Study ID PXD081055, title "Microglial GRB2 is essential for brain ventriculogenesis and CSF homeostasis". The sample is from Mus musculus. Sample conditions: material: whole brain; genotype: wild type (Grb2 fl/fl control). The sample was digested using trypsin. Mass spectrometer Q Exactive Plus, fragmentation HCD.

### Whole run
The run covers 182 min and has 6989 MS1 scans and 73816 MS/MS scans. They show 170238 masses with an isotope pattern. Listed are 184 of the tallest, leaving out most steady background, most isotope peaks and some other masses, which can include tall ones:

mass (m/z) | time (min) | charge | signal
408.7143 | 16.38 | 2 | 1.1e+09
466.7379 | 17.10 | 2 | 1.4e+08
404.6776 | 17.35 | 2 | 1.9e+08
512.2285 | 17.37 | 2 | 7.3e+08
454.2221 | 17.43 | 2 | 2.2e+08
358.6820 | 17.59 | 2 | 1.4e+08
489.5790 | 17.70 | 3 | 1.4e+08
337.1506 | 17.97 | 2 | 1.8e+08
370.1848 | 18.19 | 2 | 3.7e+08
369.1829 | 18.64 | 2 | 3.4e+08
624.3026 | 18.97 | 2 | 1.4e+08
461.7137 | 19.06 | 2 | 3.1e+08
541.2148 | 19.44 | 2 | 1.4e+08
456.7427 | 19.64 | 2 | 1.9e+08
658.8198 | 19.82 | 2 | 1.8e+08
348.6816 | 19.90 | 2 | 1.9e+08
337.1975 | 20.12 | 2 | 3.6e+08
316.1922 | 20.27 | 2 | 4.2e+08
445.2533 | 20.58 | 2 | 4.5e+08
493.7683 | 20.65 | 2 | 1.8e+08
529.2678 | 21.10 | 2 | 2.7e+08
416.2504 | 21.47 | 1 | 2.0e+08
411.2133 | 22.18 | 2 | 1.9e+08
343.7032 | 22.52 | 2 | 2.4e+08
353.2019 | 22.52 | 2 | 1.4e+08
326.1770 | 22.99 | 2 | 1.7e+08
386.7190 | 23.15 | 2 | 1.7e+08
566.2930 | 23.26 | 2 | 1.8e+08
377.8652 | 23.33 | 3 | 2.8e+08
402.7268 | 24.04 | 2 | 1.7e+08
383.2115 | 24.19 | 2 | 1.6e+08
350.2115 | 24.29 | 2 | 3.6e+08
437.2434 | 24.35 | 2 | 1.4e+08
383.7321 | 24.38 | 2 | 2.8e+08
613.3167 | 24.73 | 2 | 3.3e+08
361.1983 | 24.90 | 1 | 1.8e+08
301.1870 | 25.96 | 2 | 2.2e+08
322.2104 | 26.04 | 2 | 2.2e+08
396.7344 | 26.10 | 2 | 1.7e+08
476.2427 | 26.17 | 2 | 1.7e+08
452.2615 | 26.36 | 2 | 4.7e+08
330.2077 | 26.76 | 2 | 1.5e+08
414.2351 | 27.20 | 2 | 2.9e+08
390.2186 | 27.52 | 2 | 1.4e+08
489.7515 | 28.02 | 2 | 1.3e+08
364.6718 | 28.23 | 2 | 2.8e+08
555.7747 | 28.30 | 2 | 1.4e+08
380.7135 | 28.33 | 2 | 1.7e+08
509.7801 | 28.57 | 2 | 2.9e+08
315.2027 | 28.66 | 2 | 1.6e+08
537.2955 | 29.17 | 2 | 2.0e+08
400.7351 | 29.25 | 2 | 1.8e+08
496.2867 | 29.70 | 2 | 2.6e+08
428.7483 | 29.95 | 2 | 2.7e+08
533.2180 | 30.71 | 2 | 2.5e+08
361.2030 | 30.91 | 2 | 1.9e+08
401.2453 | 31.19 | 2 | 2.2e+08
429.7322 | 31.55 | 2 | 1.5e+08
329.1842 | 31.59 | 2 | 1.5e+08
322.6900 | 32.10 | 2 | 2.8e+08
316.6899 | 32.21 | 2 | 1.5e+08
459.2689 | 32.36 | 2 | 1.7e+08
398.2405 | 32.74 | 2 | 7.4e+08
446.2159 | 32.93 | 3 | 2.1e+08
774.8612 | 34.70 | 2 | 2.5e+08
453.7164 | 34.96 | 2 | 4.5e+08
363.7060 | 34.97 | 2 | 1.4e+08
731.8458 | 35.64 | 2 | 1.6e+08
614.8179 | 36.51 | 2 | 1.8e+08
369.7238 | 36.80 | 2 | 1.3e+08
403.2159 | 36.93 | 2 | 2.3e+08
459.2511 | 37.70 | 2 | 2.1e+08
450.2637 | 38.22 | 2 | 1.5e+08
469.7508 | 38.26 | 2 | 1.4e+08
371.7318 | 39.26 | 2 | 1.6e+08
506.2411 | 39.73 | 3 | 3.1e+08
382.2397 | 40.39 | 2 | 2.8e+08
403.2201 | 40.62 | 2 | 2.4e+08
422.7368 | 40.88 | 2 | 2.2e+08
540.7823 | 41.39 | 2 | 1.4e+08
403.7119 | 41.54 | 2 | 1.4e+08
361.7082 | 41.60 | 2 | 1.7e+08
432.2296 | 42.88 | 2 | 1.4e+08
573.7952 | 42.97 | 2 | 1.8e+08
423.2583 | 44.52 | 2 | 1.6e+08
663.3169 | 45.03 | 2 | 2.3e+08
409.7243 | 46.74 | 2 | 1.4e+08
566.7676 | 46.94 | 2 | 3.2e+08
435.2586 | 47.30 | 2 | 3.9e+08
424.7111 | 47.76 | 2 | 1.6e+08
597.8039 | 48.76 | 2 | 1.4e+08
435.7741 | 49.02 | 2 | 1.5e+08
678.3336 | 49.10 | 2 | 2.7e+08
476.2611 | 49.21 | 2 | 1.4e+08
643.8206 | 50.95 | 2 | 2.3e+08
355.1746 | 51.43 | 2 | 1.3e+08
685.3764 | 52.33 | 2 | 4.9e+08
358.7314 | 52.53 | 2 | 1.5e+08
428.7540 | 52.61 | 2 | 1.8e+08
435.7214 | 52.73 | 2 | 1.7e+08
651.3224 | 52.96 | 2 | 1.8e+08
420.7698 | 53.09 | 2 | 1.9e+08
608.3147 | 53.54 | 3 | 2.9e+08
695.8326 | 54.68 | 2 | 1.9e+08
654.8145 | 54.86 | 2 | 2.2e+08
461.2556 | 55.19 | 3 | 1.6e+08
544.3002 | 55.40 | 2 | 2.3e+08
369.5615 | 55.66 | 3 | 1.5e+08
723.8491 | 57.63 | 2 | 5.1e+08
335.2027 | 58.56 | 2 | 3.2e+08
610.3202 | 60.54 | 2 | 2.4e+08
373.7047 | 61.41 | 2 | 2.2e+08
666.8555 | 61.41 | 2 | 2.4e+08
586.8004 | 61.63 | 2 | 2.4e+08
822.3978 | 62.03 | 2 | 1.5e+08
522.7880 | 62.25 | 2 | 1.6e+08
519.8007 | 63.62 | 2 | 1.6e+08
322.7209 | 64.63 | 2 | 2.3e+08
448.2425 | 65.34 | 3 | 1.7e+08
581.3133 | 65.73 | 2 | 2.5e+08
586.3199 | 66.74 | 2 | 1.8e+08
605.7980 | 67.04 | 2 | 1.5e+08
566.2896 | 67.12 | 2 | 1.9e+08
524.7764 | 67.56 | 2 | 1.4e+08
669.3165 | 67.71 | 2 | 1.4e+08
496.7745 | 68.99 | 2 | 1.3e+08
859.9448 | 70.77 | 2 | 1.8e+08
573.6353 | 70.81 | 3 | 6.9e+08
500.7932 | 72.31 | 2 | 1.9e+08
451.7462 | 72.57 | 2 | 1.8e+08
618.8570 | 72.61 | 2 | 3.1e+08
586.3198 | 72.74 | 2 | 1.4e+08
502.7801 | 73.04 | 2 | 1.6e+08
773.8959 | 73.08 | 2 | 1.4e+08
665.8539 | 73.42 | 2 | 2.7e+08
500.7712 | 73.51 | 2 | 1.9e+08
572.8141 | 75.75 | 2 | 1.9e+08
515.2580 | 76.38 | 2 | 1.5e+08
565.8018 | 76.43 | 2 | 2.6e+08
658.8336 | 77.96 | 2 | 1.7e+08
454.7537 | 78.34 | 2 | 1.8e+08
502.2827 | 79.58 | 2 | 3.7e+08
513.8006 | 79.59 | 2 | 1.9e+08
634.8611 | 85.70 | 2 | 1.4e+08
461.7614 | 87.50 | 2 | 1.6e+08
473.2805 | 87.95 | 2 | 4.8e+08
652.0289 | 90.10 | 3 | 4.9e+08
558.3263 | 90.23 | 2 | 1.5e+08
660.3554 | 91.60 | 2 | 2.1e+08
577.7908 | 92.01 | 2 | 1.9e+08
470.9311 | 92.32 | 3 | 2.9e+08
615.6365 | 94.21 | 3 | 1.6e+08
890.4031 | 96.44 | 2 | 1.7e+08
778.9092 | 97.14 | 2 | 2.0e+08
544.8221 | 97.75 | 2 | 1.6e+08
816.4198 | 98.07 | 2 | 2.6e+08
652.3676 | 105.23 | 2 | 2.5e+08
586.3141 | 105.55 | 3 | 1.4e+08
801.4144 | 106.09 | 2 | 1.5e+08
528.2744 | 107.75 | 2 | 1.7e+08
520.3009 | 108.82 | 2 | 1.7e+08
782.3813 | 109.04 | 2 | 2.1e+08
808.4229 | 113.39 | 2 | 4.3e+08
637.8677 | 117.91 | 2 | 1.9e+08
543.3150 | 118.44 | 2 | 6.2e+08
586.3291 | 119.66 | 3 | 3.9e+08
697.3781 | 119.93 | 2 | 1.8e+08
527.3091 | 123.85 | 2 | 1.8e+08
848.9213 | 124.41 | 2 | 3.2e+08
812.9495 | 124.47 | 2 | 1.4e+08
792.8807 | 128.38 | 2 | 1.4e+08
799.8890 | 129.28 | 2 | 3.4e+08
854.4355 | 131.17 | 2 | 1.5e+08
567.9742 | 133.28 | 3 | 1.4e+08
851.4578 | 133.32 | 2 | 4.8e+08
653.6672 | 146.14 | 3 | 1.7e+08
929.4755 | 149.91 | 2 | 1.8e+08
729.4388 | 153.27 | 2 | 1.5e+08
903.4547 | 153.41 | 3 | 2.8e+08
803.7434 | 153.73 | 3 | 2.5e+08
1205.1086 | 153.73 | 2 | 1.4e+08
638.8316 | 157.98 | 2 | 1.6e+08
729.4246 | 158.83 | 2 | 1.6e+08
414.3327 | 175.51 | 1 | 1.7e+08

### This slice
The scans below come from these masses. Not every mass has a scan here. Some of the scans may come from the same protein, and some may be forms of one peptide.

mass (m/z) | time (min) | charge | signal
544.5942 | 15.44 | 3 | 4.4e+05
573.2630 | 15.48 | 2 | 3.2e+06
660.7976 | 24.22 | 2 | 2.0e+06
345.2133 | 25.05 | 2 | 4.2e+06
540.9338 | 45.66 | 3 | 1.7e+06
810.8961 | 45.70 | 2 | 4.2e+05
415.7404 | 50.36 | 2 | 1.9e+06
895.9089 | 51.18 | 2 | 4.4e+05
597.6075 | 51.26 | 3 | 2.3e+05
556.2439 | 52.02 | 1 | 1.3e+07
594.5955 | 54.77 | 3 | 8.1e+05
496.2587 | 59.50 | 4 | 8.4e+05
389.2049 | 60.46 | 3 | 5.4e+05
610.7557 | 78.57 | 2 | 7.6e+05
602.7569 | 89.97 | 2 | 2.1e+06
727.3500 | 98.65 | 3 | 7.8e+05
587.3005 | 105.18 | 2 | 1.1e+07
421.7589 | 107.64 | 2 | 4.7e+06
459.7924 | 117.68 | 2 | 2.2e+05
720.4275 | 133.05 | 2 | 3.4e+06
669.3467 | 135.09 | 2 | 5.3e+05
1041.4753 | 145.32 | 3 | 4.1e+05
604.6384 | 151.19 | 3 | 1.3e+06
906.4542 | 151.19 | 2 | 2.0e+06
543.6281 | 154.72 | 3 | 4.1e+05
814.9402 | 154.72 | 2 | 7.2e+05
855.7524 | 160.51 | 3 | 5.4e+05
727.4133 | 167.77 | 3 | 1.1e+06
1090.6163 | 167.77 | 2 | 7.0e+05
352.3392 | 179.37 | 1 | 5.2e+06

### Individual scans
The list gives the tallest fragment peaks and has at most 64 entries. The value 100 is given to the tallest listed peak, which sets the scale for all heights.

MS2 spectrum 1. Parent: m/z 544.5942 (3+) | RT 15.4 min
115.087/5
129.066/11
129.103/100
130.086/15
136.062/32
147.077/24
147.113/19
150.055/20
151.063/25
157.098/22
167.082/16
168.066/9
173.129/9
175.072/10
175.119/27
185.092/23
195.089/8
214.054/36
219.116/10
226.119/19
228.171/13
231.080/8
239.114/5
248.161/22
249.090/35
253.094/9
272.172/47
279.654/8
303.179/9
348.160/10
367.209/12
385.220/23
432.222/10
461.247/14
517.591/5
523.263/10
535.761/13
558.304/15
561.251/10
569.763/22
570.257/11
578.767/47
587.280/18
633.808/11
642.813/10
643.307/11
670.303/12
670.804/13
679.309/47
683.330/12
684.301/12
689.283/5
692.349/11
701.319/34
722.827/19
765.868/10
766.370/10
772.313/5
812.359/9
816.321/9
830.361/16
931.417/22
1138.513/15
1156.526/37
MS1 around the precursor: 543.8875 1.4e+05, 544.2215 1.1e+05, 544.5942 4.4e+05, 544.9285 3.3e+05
Candidate sequences:
1. TM[Oxidation]VKPQTENSDHTK (very high, 99%)
From: BTB/POZ domain-containing protein 8 (Btbd8, D3YUB6)
Peak labels: y1-H2O (129.103), y10^2 (578.767), y10 (1156.526), b2 (249.090), y6 (701.319), b2-CH4SO (185.092), y3 (385.220), y8 (931.417), y2 (248.161), y10-H2O^2 (569.763), y1 (147.113), y5 (587.280), y7 (830.361), y1-NH3 (130.086), y10-H2O (1138.513), y6-NH3 (684.301), y3-H2O (367.209), y5-NH3 (570.257), y12^2 (692.349), y11-H2O^2 (633.808), y11^2 (642.813), b3 (348.160), y13^2+i (766.370), parent-CH4SO^3 (523.263), y13^2 (765.868), y7-H2O (812.359), b2-H2O (231.080)

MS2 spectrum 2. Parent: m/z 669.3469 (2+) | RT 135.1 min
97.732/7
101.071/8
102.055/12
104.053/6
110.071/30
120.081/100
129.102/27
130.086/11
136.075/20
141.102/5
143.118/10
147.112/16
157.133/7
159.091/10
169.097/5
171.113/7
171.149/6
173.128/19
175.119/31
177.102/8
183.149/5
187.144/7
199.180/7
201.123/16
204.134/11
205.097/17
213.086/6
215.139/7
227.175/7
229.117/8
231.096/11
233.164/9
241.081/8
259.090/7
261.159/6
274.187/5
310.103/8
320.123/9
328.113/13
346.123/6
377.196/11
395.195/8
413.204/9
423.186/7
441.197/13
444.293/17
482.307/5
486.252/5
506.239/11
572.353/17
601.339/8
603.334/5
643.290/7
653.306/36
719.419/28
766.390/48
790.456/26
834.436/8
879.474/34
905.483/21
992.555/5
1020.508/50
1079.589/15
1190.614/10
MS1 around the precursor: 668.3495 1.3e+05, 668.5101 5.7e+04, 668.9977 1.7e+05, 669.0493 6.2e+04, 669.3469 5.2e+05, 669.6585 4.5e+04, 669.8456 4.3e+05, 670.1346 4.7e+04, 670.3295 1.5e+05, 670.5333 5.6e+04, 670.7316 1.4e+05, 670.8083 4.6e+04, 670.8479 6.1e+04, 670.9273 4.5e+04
Candidate sequences:
1. FGIDDAFQGLVR (very high, 99%)
From: GTP-binding protein Rit2 (Rit2, P70425)
Peak labels: immonium F (120.081), y9 (1020.508), y1 (175.119), y6 (719.419), y7 (790.456), y8 (905.483), y5 (572.353), b2 (205.097), y4 (444.293), y11 (1190.614), immonium Q (101.071), a2 (177.102), y2 (274.187)
Another precursor seems to contribute: EESLLLFEAMR [z=2] - b2 (259.090), b3 (346.123), y3 (377.196), y4 (506.239), y5 (653.306), y6 (766.390), y7 (879.474), y8 (992.555), y9 (1079.589)

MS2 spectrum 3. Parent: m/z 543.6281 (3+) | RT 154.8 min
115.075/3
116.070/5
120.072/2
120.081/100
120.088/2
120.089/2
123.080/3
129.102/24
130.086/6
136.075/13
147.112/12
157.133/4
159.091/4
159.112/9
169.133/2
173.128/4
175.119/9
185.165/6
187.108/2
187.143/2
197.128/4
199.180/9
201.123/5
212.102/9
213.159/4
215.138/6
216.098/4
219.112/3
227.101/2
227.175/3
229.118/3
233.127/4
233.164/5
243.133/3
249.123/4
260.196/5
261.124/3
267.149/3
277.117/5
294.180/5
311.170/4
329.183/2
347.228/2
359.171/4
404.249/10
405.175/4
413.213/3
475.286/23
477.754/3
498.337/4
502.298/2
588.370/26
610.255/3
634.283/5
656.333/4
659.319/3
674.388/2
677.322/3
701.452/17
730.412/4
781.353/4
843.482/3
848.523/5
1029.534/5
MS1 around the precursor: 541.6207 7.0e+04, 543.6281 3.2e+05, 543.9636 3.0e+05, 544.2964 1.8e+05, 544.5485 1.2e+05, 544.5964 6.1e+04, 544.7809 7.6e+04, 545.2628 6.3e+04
Candidate sequences:
1. FEQSAAFFLLAGSLK (very high, 99%)
From: DmX-like protein 2 (Dmxl2, Q8BPN8)
Peak labels: immonium F (120.081), y6 (588.370), y1-H2O (129.102), y5 (475.286), y7 (701.452), y1 (147.112), y4 (404.249), int(LL-CO) (199.180), y1-NH3 (130.086), b2 (277.117), int(SL) (201.123), y8 (848.523), y2 (260.196), b6 (634.283), b3 (405.175), int(QS) (216.098), a2 (249.123), b7 (781.353), int(SL-CO) (173.128), int(LL) (227.175), int(AF) (219.112), y3 (347.228), int(LAGS) (329.183)

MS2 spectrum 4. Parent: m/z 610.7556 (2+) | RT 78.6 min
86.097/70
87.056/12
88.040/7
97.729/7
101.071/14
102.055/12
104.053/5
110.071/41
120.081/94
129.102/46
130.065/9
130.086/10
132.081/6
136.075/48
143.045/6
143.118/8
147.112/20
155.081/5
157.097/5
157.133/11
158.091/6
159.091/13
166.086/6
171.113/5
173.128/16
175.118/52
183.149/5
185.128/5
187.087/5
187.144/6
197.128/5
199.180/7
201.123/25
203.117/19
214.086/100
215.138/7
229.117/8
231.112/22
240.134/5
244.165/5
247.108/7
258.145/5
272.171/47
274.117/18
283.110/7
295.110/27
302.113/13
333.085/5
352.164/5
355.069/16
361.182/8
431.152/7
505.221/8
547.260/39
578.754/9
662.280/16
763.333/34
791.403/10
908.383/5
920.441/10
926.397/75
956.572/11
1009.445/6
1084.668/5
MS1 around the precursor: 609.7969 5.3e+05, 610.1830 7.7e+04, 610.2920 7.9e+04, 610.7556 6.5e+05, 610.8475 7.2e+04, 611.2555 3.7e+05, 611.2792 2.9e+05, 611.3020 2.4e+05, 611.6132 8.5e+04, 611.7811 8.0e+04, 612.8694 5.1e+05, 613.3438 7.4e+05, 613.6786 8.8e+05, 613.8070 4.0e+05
Candidate sequences:
1. FM[Oxidation]YTDWADR (very high, 99%)
From: Neuroligin-3 (Nlgn3, Q8BYM5) (or a close relative)
Peak labels: immonium F (120.081), y7 (926.397), y1 (175.118), immonium Y (136.075), y4 (547.260), y6 (763.333), b2 (295.110), b2-CH4SO (231.112), y5 (662.280), immonium W (159.091), parent-CH4SO^2 (578.754), y3 (361.182), immonium D (88.040), y1-NH3 (158.091), y7-H2O (908.383), immonium M (104.053)

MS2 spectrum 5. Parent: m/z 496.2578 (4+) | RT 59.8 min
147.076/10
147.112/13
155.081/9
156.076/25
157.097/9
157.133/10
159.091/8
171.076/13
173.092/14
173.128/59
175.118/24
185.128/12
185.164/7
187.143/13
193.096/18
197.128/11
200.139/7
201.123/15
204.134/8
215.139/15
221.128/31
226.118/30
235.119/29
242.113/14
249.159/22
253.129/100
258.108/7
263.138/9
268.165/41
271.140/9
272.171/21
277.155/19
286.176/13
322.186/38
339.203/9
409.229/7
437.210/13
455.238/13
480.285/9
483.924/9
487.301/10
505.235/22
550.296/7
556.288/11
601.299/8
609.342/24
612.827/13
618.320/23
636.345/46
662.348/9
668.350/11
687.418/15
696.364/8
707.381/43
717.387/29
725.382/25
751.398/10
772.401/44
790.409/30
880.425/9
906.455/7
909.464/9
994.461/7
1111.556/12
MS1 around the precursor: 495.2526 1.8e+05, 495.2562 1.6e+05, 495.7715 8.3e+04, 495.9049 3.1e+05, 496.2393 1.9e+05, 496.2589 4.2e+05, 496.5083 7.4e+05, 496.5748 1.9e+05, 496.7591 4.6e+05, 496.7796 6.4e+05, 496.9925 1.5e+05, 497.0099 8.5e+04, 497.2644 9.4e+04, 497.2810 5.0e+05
Candidate sequences:
1. SSTSAVPQITTHYTVHPR (very high, 99%)
From: Electron transfer flavoprotein-ubiquinone oxidoreductase, mitochondrial (Etfdh, Q921G7)
Peak labels: y6 (772.401), int(AVP) (268.165), y12^2 (725.382), y5 (609.342), y1 (175.118), y2 (272.171), y7^2 (455.238), y10^2 (612.827), y9 (1111.556), y11-NH3^2 (668.350), y9^2 (556.288), a2 (147.076), y12^3 (483.924), y7 (909.464), int(PQI) (339.203), y3 (409.229), b3-H2O (258.108)

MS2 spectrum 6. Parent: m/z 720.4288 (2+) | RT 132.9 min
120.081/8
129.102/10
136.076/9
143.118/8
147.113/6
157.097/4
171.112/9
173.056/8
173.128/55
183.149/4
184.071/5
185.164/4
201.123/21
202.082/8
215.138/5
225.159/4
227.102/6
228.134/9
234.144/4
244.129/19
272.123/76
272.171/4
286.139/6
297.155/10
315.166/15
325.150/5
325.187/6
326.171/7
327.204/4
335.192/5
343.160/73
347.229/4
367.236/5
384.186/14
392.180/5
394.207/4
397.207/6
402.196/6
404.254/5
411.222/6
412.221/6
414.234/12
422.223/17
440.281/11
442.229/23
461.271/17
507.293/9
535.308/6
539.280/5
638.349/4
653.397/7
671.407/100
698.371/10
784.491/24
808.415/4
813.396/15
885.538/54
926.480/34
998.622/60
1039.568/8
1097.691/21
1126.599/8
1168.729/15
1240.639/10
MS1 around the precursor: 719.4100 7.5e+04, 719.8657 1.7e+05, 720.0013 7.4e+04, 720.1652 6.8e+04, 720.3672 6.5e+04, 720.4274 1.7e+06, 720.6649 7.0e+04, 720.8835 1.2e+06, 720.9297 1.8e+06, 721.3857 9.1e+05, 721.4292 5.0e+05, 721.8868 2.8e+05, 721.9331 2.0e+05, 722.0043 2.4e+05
Candidate sequences:
1. DGVAVITLPLGGSIK (very high, 99%)
From: DmX-like protein 2 (Dmxl2, Q8BPN8)
Peak labels: y7 (671.407), b3 (272.123), b4 (343.160), y10 (998.622), y9 (885.538), y8 (784.491), b5 (442.229), y11 (1097.691), a3 (244.129), y5 (461.271), y12 (1168.729), a5 (414.234), y1-H2O (129.102), int(GVA) (228.134), int(VA) (171.112), int(GGS) (202.082), int(VA-CO) (143.118), b2 (173.056), y7-H2O (653.397), int(PLGGS) (412.221), y1 (147.113), int(PLGG) (325.187), int(GGS-H2O) (184.071), y4 (404.254), int(IT) (215.138), b4-H2O (325.150), b7-H2O (638.349), int(GV) (157.097), y3 (347.229), y7-H2O^2 (327.204)
Another precursor seems to contribute: SINSILDYISTSK [z=2] - b2 (201.123), y2 (234.144), b3 (315.166), y3 (335.192), b4 (402.196), y4 (422.223), y5 (535.308), y6 (698.371), y7 (813.396), y8 (926.480), y9 (1039.568), y10 (1126.599), y11 (1240.639)

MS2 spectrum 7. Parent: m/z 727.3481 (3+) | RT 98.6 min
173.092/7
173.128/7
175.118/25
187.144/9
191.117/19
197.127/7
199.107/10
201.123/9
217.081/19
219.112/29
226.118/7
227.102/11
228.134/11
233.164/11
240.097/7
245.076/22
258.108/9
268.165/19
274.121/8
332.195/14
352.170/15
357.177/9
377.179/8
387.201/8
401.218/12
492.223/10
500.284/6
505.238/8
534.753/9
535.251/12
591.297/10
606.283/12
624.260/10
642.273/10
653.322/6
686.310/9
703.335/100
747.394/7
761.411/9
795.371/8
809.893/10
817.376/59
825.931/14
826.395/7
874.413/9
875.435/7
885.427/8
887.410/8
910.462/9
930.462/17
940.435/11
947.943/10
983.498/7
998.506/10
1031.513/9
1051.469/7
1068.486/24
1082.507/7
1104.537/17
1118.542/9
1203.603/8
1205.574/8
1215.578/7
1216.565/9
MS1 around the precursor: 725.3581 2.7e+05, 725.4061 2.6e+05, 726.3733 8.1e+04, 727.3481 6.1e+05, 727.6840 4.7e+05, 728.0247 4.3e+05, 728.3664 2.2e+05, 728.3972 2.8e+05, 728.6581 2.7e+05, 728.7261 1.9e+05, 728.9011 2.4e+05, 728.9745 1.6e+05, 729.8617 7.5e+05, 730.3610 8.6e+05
Candidate sequences:
1. AFLC[Carbamidomethyl]VPEGTSSTLNPTQSDR (very high, 99%)
From: BTB/POZ domain-containing protein 8 (Btbd8, D3YUB6)
Peak labels: y6 (703.335), b2 (219.112), y1 (175.118), a2 (191.117), y8 (930.462), y6^2 (352.170), b3 (332.195), y5 (606.283), int(PE) (227.102), int(LN) (228.134), int(PT) (199.107), b5 (591.297), b4 (492.223), y10 (1118.542), y6-NH3 (686.310), b8 (874.413), y9 (1031.513), int(LC[Carbamidomethyl]) (274.121), y4 (505.238), y15^2 (795.371), y11 (1205.574), y3 (377.179), int(VP) (197.127)

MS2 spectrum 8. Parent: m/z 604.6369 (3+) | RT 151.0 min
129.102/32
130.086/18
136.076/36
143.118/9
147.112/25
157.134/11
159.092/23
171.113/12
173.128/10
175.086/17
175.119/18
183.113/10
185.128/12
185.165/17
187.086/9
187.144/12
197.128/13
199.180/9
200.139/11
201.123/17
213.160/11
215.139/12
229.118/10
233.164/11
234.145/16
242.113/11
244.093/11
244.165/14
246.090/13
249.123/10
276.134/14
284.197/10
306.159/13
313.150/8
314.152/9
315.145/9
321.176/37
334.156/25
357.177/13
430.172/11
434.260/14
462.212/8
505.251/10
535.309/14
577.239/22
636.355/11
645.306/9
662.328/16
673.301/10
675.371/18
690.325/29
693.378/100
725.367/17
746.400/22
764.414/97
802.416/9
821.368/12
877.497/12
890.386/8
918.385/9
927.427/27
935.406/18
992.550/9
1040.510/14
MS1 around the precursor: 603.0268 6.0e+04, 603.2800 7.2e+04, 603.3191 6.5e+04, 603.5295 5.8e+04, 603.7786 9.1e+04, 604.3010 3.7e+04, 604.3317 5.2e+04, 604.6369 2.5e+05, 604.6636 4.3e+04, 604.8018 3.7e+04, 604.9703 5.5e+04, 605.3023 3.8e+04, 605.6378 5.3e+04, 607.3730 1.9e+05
Candidate sequences:
1. FWQDLMNIAGTTLSSK (very high, 99%)
From: T-complex protein 1 subunit beta (Cct2, P80314)
Peak labels: y7 (693.378), y8 (764.414), y3 (321.176), y1-H2O (129.102), b5 (690.325), b2 (334.156), y1 (147.112), immonium W (159.092), y8-H2O (746.400), b4 (577.239), y7-H2O (675.371), b7 (935.406), y1-NH3 (130.086), int(LS) (201.123), y2 (234.145), a5 (662.328), y4 (434.260), y5 (535.309), a2 (306.159), int(MN) (246.090), int(QDL) (357.177), int(TL-H2O) (197.128), int(IA) (185.128), y9 (877.497), int(TL-CO) (187.144), int(TL) (215.139), b6 (821.368), int(QD) (244.093), y6 (636.355), int(WQD) (430.172), int(IA-CO) (157.134), int(LS-CO) (173.128), int(DL) (229.118), b5-NH3 (673.301), int(LS-H2O) (183.113), int(WQ) (315.145), b7-NH3 (918.385), b3 (462.212)

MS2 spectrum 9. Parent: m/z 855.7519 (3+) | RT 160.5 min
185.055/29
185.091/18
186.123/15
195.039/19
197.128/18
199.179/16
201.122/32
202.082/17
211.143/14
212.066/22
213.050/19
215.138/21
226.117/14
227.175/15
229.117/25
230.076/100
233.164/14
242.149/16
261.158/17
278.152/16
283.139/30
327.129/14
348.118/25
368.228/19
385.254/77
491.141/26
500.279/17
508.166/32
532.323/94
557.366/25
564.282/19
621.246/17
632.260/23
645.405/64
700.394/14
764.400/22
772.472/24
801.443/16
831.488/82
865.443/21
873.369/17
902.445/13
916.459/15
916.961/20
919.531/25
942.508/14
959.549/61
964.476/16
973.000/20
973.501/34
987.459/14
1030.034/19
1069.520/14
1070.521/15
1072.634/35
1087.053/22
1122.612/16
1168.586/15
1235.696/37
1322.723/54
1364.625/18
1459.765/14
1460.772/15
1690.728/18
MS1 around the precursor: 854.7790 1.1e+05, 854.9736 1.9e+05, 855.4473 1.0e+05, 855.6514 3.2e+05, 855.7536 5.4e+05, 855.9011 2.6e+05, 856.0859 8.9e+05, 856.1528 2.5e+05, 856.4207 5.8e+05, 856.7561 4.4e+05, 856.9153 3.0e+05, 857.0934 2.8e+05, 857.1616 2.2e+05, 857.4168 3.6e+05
Candidate sequences:
1. DNYDLLEENHSYIQWLFPLR (very high, 99%)
From: Opioid growth factor receptor (Ogfr, Q99PG2)
Peak labels: b2 (230.076), y4 (532.323), y6 (831.488), y3 (385.254), y5 (645.405), y7 (959.549), y10 (1322.723), y9 (1235.696), y8 (1072.634), y15^2+i (973.501), b4 (508.166), int(DL-CO) (201.122), b4-NH3 (491.141), int(DL) (229.117), y17^2 (1087.053), b2-H2O (212.066), y15^2 (973.000), y14^2+i (916.961), y3-NH3 (368.228), b2-NH3 (213.050), int(LF) (261.158), a2 (202.082), b5 (621.246), y15-NH3^2 (964.476), int(LL-CO) (199.179), int(IQ) (242.149), y18^2 (1168.586), y14^2 (916.459), y11+i (1460.772), int(LL) (227.175), y7-NH3 (942.508), int(PL) (211.143), y11 (1459.765), int(LF-CO) (233.164)

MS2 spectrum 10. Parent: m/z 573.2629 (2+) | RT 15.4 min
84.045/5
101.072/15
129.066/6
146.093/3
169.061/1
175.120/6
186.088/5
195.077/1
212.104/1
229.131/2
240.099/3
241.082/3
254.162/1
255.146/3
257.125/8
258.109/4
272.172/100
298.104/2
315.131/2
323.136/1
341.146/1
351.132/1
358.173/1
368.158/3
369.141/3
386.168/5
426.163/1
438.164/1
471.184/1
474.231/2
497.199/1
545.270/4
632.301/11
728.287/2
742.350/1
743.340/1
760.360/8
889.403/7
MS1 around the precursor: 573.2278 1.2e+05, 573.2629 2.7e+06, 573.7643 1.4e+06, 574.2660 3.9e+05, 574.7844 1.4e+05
Candidate sequences:
1. AGQEQSASDPR (very high, 99%)
From: DmX-like protein 2 (Dmxl2, Q8BPN8)
Peak labels: y2 (272.172), a2 (101.072), y6 (632.301), y7 (760.360), b3 (257.125), y8 (889.403), y1 (175.120), b2 (129.066), b4 (386.168), immonium E-H2O (84.045), int(GQ) (186.088), int(QE) (258.109), y5 (545.270), y2-NH3 (255.146), b4-NH3 (369.141), b3-NH3 (240.099), b4-H2O (368.158), y4 (474.231), a3 (229.131), int(GQE) (315.131), y2-H2O (254.162), a4 (358.173), b5-NH3 (497.199), y7-NH3 (743.340), y7-H2O (742.350)

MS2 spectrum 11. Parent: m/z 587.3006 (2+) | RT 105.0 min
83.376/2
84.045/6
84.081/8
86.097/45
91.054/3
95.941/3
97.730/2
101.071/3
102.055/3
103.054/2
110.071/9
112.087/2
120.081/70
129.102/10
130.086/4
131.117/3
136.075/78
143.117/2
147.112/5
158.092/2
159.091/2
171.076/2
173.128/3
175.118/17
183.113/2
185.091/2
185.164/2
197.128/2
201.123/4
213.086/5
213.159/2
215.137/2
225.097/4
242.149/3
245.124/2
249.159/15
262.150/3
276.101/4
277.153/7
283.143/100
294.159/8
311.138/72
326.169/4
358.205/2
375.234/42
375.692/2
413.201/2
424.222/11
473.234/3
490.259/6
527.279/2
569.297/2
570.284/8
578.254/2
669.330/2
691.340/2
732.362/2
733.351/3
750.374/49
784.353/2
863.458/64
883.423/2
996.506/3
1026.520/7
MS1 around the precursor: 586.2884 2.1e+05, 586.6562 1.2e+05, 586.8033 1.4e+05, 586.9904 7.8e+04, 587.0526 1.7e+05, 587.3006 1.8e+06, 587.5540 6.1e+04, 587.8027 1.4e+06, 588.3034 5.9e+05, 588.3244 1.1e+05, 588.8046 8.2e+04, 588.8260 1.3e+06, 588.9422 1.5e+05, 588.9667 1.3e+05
Candidate sequences:
1. FYLYPDLSR (high, 90%)
2. FYLYPDISR (very low, 5%)
Mass alone cannot separate the I and L versions.
From: Sodium- and chloride-dependent GABA transporter 3 (Slc6a11, P31650) (or a close relative)
Peak labels, taking the likeliest candidate: a2 (283.143), immonium Y (136.075), b2 (311.138), immonium F (120.081), y7 (863.458), y6 (750.374), immonium L/I (86.097), y3 (375.234), y1 (175.118), int(YL-CO) (249.159), b3 (424.222), y5^2 (294.159), y5-NH3 (570.284), y8 (1026.520), int(YL) (277.153), y4 (490.259), int(PD) (213.086), int(LS) (201.123), int(PDL) (326.169), int(LS-CO) (173.128), y2 (262.150), y6-NH3 (733.351), y4-NH3 (473.234), y1-NH3 (158.092), y2-NH3 (245.124), y3-NH3 (358.205), immonium R-NH3 (112.087), y6^2 (375.692), int(PD-CO) (185.091), int(PDLS) (413.201), y6-H2O (732.362), int(LS-H2O) (183.113), y5-H2O (569.297)

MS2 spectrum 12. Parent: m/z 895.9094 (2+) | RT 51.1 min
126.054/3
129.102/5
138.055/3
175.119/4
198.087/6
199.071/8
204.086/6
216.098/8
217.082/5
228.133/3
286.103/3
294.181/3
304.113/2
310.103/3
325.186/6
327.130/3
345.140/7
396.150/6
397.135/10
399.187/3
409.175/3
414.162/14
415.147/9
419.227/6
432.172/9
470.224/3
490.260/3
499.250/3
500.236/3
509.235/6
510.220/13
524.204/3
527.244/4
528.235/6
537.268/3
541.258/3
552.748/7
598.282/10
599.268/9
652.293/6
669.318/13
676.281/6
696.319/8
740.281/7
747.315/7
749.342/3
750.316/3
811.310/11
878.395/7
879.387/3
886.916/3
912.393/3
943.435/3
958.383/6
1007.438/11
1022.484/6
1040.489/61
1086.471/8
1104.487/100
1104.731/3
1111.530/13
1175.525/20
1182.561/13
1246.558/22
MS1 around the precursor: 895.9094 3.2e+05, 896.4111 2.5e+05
Candidate sequences:
1. QSESIAAPPVASEDM[Oxidation]DK (very high, 99%)
From: DmX-like protein 2 (Dmxl2, Q8BPN8)
Peak labels: y10 (1104.487), y10-CH4SO (1040.489), y12 (1246.558), y11 (1175.525), b4-H2O (414.162), y12-CH4SO (1182.561), b7-H2O (669.318), y11-CH4SO (1111.530), y7 (811.310), y9 (1007.438), b6-H2O (598.282), b6-NH3 (599.268), b4-NH3 (415.147), b4 (432.172), b2-NH3 (199.071), b2 (216.098), y10-H2O (1086.471), y7-CH4SO (747.315), y10^2 (552.748), y6 (740.281), b3 (345.140), b2-H2O (198.087), b5-NH3 (528.235), y6-CH4SO (676.281), y1-H2O (129.102), int(SE) (217.082), b5-H2O (527.244), b3-H2O (327.130), y9-CH4SO (943.435), y4 (524.204), int(SES-H2O) (286.103), y3 (409.175), int(PPV) (294.181), int(SES) (304.113)

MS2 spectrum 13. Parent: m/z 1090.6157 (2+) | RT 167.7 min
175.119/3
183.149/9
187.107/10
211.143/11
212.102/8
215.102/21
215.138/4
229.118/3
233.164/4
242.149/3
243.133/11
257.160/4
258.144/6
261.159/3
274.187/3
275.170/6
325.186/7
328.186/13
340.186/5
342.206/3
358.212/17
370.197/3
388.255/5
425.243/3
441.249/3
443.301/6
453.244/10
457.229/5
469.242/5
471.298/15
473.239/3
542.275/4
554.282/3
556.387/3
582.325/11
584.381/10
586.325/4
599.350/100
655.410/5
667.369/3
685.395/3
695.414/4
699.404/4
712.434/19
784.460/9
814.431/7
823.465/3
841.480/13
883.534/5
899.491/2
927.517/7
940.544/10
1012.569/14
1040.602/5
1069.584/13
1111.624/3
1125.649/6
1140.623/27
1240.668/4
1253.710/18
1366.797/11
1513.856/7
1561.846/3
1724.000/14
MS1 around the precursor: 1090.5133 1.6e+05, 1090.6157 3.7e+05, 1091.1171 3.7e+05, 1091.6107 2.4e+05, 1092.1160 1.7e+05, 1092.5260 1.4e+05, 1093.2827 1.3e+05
Candidate sequences:
1. DVIEPLFLLAEVEIPNIQK (very high, 99%)
From: Rho GTPase-activating protein 44 (Arhgap44, Q5SSM3)
Peak labels: y5 (599.350), y10 (1140.623), b2 (215.102), y6 (712.434), y11 (1253.710), int(PLF) (358.212), int(PLFL) (471.298), y15 (1724.000), b3 (328.186), y9 (1069.584), y7 (841.480), y5-NH3 (582.325), y12 (1366.797), int(PL) (211.143), int(IE) (243.133), a2 (187.107), y8 (940.544), int(PLFLL) (584.381), int(PNIQ) (453.244), int(PL-CO) (183.149), int(PN) (212.102), y13 (1513.856), b8 (927.517), int(IPN) (325.186), b7 (814.431), y2-NH3 (258.144), y2 (275.170), b9 (1040.602), y3 (388.255), b4 (457.229), int(IEP) (340.186), y6-NH3 (695.414), b11 (1240.668), int(LF-CO) (233.164), y2-H2O (257.160), int(IE-CO) (215.138), b6 (667.369), int(LF) (261.159), int(IQ) (242.149), y7-H2O (823.465), b5 (554.282), int(EV) (229.118)

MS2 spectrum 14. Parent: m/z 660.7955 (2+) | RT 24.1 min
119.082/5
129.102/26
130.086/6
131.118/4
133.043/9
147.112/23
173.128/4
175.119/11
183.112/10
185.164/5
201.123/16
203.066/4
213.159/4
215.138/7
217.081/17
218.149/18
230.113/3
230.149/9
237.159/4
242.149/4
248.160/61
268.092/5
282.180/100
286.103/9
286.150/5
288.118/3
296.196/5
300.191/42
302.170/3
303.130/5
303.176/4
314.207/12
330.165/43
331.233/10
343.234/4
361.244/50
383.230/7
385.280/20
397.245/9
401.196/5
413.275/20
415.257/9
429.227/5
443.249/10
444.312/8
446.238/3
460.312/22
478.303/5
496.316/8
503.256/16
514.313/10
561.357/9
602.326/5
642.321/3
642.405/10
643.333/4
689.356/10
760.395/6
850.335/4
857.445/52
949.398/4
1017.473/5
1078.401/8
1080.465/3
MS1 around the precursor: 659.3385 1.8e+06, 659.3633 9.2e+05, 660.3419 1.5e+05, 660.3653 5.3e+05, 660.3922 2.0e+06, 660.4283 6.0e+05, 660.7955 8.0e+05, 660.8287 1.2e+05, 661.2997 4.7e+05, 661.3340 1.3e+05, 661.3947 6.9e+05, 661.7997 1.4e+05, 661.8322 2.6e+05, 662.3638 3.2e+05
Candidate sequences:
1. DSTC[Carbamidomethyl]PASVGPSSR (very high, 99%)
From: BTB/POZ domain-containing protein 8 (Btbd8, D3YUB6)
Peak labels: y9 (857.445), y5 (503.256), y1 (175.119), y7 (689.356), b3-H2O (286.103), immonium C(cam) (133.043), y8 (760.395), y10 (1017.473), y6 (602.326), y9^2 (429.227), b2 (203.066), y4 (446.238)

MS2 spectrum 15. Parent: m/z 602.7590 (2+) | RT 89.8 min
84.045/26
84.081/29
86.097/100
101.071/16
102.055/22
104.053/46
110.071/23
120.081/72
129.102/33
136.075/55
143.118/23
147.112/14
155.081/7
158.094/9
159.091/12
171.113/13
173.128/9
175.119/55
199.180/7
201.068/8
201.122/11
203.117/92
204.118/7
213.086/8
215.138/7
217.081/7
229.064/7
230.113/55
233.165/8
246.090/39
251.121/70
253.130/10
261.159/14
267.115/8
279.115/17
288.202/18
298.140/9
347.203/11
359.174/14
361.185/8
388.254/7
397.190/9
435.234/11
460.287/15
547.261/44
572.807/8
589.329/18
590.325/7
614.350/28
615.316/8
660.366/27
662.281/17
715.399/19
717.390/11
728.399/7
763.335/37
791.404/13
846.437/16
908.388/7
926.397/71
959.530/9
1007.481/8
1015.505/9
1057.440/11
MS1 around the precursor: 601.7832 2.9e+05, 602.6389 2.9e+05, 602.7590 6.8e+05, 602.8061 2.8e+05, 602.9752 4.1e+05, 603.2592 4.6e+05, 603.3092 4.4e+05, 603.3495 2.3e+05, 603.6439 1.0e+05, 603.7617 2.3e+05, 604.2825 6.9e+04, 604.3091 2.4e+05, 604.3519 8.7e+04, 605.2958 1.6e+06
Against scan 4, the neutral mass is about 15.99 Da lighter. Shared peaks include that scan's y1, y3, y4, y5, y6 and y7. Moved by the same mass: that scan's b2 to 279.115.
Candidate sequences:
1. FMYTDWADR (very high, 99%)
From: Neuroligin-3 (Nlgn3, Q8BYM5) (or a close relative)
Peak labels: immonium F (120.081), y7 (926.397), a2 (251.121), immonium Y (136.075), y1 (175.119), immonium M (104.053), y4 (547.261), y6 (763.335), y5 (662.281), b2 (279.115), immonium W (159.091), y8 (1057.440), y1-NH3 (158.094), y3 (361.185), y7-H2O (908.388)

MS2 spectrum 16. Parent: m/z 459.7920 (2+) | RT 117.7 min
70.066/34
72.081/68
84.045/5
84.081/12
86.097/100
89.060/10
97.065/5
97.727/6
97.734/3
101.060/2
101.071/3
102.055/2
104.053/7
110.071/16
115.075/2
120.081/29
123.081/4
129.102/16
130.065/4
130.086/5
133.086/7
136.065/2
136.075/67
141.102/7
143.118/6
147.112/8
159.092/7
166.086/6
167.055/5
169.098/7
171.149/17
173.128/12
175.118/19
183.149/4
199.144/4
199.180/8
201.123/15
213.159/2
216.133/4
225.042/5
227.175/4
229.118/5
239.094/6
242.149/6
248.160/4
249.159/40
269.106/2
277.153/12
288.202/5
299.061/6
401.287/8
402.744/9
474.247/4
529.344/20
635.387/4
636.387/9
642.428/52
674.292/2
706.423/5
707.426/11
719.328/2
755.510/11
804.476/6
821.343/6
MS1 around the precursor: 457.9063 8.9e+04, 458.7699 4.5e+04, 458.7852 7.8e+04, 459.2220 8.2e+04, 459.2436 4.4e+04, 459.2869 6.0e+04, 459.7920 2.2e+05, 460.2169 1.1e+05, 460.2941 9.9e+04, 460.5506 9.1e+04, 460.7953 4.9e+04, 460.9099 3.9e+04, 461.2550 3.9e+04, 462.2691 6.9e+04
Candidate sequences:
1. YLLQLLR (high, 90%)
2. YLIQLLR (very low, 10%)
Mass alone cannot separate the I and L versions.
From: Kinase non-catalytic C-lobe domain-containing protein 1 (Kndc1, Q0KK55) (or a close relative)
Peak labels, taking the likeliest candidate: immonium L/I (86.097), immonium Y (136.075), y5 (642.428), a2 (249.159), y4 (529.344), y1 (175.118), b2 (277.153), y6 (755.510), int(LL-CO) (199.180), y3 (401.287), int(LQ) (242.149), immonium Q-NH3 (84.045), y2 (288.202), int(LL) (227.175), immonium Q (101.071)

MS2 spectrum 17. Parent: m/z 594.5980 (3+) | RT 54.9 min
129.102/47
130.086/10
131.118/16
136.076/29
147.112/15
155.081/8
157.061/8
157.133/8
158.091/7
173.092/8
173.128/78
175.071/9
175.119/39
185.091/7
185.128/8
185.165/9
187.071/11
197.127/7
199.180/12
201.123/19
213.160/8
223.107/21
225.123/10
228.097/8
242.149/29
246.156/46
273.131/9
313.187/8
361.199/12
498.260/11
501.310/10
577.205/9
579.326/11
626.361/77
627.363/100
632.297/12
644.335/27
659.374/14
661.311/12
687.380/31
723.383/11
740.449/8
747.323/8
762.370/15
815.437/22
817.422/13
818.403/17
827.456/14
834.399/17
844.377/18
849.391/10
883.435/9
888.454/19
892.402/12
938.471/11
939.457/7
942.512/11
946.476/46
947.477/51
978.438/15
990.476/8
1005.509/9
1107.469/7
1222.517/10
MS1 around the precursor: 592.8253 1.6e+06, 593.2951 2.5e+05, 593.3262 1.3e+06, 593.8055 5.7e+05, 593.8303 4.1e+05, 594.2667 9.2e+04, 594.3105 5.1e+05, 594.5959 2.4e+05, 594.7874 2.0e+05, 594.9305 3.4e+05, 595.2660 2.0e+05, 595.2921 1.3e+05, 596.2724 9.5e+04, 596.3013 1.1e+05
Candidate sequences:
1. SLGNTSDESETYHWR (very high, 99%)
From: DmX-like protein 2 (Dmxl2, Q8BPN8)
Peak labels: a2 (173.128), y1 (175.119), immonium Y (136.076), b2 (201.123), y7 (978.438), y5 (762.370), y2 (361.199), y4 (661.311), y3 (498.260), y9 (1222.517), y1-NH3 (158.091), y8 (1107.469)

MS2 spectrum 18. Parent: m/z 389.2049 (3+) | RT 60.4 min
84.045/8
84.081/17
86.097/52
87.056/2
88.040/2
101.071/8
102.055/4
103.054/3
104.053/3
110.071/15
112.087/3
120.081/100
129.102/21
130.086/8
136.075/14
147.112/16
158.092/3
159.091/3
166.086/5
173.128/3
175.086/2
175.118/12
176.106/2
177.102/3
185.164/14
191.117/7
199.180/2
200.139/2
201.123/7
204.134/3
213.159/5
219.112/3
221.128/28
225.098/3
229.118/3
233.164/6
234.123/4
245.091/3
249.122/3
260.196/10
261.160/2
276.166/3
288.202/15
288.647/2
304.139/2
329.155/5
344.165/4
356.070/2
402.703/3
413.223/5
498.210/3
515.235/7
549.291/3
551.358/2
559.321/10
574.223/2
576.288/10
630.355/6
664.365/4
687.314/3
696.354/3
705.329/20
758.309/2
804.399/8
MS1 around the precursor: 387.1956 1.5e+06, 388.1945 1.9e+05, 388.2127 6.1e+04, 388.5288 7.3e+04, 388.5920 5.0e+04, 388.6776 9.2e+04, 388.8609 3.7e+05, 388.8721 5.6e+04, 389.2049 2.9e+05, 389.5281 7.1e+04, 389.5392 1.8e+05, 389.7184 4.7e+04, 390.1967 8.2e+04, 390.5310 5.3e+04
Candidate sequences:
1. TFLVEYHTR (very high, 99%)
From: Sorting nexin-32 (Snx32, Q80ZJ7)
Peak labels: immonium F (120.081), immonium L/I (86.097), a2 (221.128), y5 (705.329), immonium H (110.071), int(LV-CO) (185.164), immonium Y (136.075), y1 (175.118), y4 (576.288), y6 (804.399), immonium E-H2O (84.045), int(VE-CO) (201.123), int(FL-CO) (233.164), int(LV) (213.159), y3 (413.223), y5-H2O^2 (344.165), immonium E (102.055), y6^2 (402.703), immonium R-NH3 (112.087), b2 (249.122), int(VE) (229.118), y2 (276.166), y1-NH3 (158.092), y5-H2O (687.314), int(FL) (261.160), y4^2 (288.647)

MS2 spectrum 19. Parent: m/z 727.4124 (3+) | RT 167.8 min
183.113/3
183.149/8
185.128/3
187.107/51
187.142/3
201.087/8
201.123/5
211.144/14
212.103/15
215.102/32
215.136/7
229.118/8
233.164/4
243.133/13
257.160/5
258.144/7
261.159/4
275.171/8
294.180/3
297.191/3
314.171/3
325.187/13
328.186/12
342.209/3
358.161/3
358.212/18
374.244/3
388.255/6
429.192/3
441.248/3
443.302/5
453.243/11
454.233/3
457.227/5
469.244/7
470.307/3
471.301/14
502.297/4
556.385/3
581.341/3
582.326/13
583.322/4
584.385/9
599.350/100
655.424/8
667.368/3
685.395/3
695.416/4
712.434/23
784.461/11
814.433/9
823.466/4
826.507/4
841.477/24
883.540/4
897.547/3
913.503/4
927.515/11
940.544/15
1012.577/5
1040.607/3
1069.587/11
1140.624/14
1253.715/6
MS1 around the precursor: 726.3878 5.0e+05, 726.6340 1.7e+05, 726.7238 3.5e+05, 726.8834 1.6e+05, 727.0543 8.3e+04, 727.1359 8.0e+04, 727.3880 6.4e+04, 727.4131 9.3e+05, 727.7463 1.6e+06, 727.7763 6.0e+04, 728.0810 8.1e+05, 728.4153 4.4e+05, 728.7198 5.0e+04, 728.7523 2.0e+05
The same neutral mass as scan 13, at another charge and at about the same time. Shared peaks include that scan's y3, y5, y6, y7, y8, y9, y10 and y11.
Candidate sequences:
1. DVIEPLFLLAEVEIPNIQK (very high, 99%)
From: Rho GTPase-activating protein 44 (Arhgap44, Q5SSM3)
Peak labels: y5 (599.350), a2 (187.107), b2 (215.102), y7 (841.477), y6 (712.434), int(PLF) (358.212), int(PN) (212.103), y8 (940.544), y10 (1140.624), int(PL) (211.144), int(IPN) (325.187), y5-NH3 (582.326), int(IE) (243.133), b3 (328.186), y9 (1069.587), int(PNIQ) (453.243), b8 (927.515), b7 (814.433), y2 (275.171), int(PL-CO) (183.149), int(EV) (229.118), int(AE) (201.087), y2-NH3 (258.144), y11 (1253.715), y3 (388.255), int(EV-CO) (201.123), b4 (457.227), y2-H2O (257.160), y7-H2O (823.466), int(LF) (261.159), int(LF-CO) (233.164), y4 (502.297), b9 (1040.607), int(EVE) (358.161), int(LAE) (314.171), int(LFL) (374.244), int(LA) (185.128), b6 (667.368)

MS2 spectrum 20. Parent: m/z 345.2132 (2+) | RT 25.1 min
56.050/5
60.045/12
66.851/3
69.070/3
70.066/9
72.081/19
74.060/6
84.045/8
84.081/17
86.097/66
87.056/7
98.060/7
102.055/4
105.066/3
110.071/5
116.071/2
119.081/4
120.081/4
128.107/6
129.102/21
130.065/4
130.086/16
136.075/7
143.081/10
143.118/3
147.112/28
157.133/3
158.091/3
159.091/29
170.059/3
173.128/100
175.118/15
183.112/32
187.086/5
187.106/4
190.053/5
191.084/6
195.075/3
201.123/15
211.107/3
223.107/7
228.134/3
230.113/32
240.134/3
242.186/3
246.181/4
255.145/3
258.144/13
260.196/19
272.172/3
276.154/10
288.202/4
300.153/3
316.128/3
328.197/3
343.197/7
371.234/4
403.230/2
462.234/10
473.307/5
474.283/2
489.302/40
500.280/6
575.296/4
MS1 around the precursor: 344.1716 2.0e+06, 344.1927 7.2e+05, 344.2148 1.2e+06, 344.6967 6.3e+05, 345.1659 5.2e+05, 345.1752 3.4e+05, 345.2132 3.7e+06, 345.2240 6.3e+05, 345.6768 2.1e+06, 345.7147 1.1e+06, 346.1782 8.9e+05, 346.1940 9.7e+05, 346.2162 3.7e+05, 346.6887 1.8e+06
Candidate sequences:
1. SLGATLK (moderate, 80%)
2. SLGATIK (very low, 10%)
Mass alone cannot separate the I and L versions.
From: Kinase non-catalytic C-lobe domain-containing protein 1 (Kndc1, Q0KK55) (or a close relative)
Peak labels, taking the likeliest candidate: a2 (173.128), immonium L/I (86.097), y5 (489.302), int(GAT) (230.113), b2-H2O (183.112), y1 (147.112), y1-H2O (129.102), y2 (260.196), immonium K-NH3 (84.081), y1-NH3 (130.086), b2 (201.123), b3 (258.144), a1 (60.045), int(LGAT) (343.197), immonium T (74.060), b3-H2O (240.134), y2-H2O (242.186)

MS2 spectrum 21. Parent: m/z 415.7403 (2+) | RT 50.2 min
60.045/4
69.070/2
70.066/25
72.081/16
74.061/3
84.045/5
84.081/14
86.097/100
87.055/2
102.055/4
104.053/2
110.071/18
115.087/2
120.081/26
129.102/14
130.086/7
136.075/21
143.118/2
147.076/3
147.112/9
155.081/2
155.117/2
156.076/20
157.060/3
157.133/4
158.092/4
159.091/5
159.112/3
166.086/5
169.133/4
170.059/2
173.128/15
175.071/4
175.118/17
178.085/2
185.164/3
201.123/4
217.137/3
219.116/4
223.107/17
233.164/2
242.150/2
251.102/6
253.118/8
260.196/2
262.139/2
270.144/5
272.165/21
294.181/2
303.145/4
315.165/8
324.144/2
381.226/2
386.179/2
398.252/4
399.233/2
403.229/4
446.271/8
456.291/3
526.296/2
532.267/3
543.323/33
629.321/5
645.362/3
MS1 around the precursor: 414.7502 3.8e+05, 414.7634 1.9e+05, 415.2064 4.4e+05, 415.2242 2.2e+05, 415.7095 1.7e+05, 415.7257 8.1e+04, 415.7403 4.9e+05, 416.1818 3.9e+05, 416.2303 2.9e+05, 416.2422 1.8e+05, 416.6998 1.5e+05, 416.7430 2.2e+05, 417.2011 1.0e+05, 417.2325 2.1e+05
Candidate sequences:
1. SSLPGLTR (high, 95%)
From: DmX-like protein 2 (Dmxl2, Q8BPN8) (or a close relative)
Peak labels: immonium L/I (86.097), y5 (543.323), immonium P (70.066), y5^2 (272.165), y1 (175.118), int(SL-CO) (173.128), y4 (446.271), b3-H2O (270.144), int(SL) (201.123), b2 (175.071), a1 (60.045), y1-NH3 (158.092), immonium T (74.061), a2 (147.076), b2-H2O (157.060), int(PG) (155.081), y5-NH3 (526.296)

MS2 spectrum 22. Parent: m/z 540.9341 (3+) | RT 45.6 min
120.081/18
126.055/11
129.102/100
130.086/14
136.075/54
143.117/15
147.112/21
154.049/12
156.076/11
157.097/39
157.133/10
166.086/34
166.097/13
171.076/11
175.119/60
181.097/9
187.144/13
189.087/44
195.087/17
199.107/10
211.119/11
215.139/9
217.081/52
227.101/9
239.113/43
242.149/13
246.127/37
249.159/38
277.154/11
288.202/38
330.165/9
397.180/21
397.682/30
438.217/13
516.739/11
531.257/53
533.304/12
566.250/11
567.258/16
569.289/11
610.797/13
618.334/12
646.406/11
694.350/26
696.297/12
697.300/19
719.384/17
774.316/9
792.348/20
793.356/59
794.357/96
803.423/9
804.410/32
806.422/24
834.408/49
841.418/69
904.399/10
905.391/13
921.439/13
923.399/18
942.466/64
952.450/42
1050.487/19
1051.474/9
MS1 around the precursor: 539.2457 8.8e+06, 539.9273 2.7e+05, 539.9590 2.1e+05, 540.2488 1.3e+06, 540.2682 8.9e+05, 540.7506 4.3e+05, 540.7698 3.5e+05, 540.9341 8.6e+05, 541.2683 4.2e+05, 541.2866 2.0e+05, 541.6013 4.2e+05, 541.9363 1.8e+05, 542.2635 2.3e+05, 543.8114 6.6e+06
Candidate sequences:
1. SELAGIEQSHTSAYK (very high, 99%)
From: BTB/POZ domain-containing protein 8 (Btbd8, D3YUB6)
Peak labels: y1-H2O (129.102), immonium Y (136.075), b2 (217.081), a2 (189.087), y13-NH3^2 (694.350), y1 (147.112), y9 (1050.487), y1-NH3 (130.086), y11^2 (610.797), y8 (921.439), y9-H2O^2 (516.739), y5 (569.289), b3 (330.165)

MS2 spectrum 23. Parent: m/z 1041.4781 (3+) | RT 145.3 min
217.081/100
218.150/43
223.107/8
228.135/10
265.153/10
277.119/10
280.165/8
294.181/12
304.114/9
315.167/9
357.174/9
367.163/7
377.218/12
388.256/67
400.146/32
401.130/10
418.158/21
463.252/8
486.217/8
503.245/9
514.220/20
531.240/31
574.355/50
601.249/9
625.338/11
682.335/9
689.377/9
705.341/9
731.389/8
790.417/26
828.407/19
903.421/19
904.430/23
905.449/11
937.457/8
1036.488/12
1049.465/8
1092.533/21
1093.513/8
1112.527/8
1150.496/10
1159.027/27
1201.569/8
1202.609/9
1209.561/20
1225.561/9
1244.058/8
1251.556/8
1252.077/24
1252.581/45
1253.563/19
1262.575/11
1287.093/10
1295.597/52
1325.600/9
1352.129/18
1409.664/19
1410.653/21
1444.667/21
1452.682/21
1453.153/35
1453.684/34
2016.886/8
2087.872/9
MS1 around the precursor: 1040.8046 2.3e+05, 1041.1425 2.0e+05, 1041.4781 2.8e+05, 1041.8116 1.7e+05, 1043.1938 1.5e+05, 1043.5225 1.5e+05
Candidate sequences:
1. SESNLSSVCYIFESNNEGEKICDSVGLAK (high, 90%)
From: DCC-interacting protein 13-alpha (Appl1, Q8K3H0)
Peak labels: b2 (217.081), y4 (388.256), y6 (574.355), y2 (218.150), b27^2 (1453.153), y27^2 (1453.684), b4-H2O (400.146), b5 (531.240), y27-H2O^2 (1444.667), b4 (418.158), b5-NH3 (514.220), y22^2 (1209.561), int(NL) (228.135), b4-NH3 (401.130), int(FE) (277.119), b3 (304.114), int(SNL) (315.167), y7 (689.377), y12-NH3 (1202.609), a5 (503.245), b6-NH3 (601.249), y23-H2O^2 (1244.058)

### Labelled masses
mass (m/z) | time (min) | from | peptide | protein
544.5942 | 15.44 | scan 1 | TM[Oxidation]VKPQTENSDHTK | Btbd8
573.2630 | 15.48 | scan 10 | AGQEQSASDPR | Dmxl2
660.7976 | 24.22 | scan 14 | DSTC[Carbamidomethyl]PASVGPSSR | Btbd8
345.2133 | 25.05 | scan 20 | SLGATLK (I or L uncertain) | Kndc1 (or a close relative)
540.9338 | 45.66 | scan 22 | SELAGIEQSHTSAYK | Btbd8
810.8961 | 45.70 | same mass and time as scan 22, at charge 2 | SELAGIEQSHTSAYK | Btbd8
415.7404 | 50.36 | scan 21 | SSLPGLTR | Dmxl2 (or a close relative)
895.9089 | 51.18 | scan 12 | QSESIAAPPVASEDM[Oxidation]DK | Dmxl2
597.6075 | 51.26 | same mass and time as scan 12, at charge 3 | QSESIAAPPVASEDM[Oxidation]DK | Dmxl2
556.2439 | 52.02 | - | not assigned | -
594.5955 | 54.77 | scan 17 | SLGNTSDESETYHWR | Dmxl2
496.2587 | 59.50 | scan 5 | SSTSAVPQITTHYTVHPR | Etfdh
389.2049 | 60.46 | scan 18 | TFLVEYHTR | Snx32
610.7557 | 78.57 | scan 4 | FM[Oxidation]YTDWADR | Nlgn3 (or a close relative)
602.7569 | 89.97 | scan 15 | FMYTDWADR | Nlgn3 (or a close relative)
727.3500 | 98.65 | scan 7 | AFLC[Carbamidomethyl]VPEGTSSTLNPTQSDR | Btbd8
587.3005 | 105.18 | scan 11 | FYLYPDLSR | Slc6a11 (or a close relative)
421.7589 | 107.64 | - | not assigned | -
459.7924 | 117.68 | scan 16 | YLLQLLR | Kndc1 (or a close relative)
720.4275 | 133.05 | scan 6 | DGVAVITLPLGGSIK | Dmxl2
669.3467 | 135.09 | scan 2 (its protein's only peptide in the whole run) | FGIDDAFQGLVR | Rit2 (rests on one peptide)
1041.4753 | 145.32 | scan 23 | SESNLSSVCYIFESNNEGEKICDSVGLAK | Appl1
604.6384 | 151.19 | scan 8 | FWQDLMNIAGTTLSSK | Cct2
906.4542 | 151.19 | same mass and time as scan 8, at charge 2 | FWQDLMNIAGTTLSSK | Cct2
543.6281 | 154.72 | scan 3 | FEQSAAFFLLAGSLK | Dmxl2
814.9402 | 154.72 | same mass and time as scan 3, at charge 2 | FEQSAAFFLLAGSLK | Dmxl2
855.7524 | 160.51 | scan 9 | DNYDLLEENHSYIQWLFPLR | Ogfr
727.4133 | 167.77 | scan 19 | DVIEPLFLLAEVEIPNIQK | Arhgap44
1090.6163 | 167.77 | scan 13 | DVIEPLFLLAEVEIPNIQK | Arhgap44
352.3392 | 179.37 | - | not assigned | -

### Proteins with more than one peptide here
- Scans 1, 7, 14 and 22: 4 peptides of BTB/POZ domain-containing protein 8 (Btbd8, D3YUB6). These scans cover residues 629-642, 706-718, 1023-1037 and 1109-1128 of its 1751 residues.
- Scans 3, 6, 10, 12, 17 and 21: 6 peptides of DmX-like protein 2 (Dmxl2, Q8BPN8). These scans cover residues 1036-1050, 1210-1224, 1520-1527, 1720-1734, 2003-2013 and 2393-2409 of its 3032 residues. 1 of the peptides could also come from a close relative.
- Scans 16 and 20: 2 peptides of Kinase non-catalytic C-lobe domain-containing protein 1 (Kndc1, Q0KK55). These scans cover residues 125-131 and 1526-1532 of its 1742 residues. Each could also come from a close relative.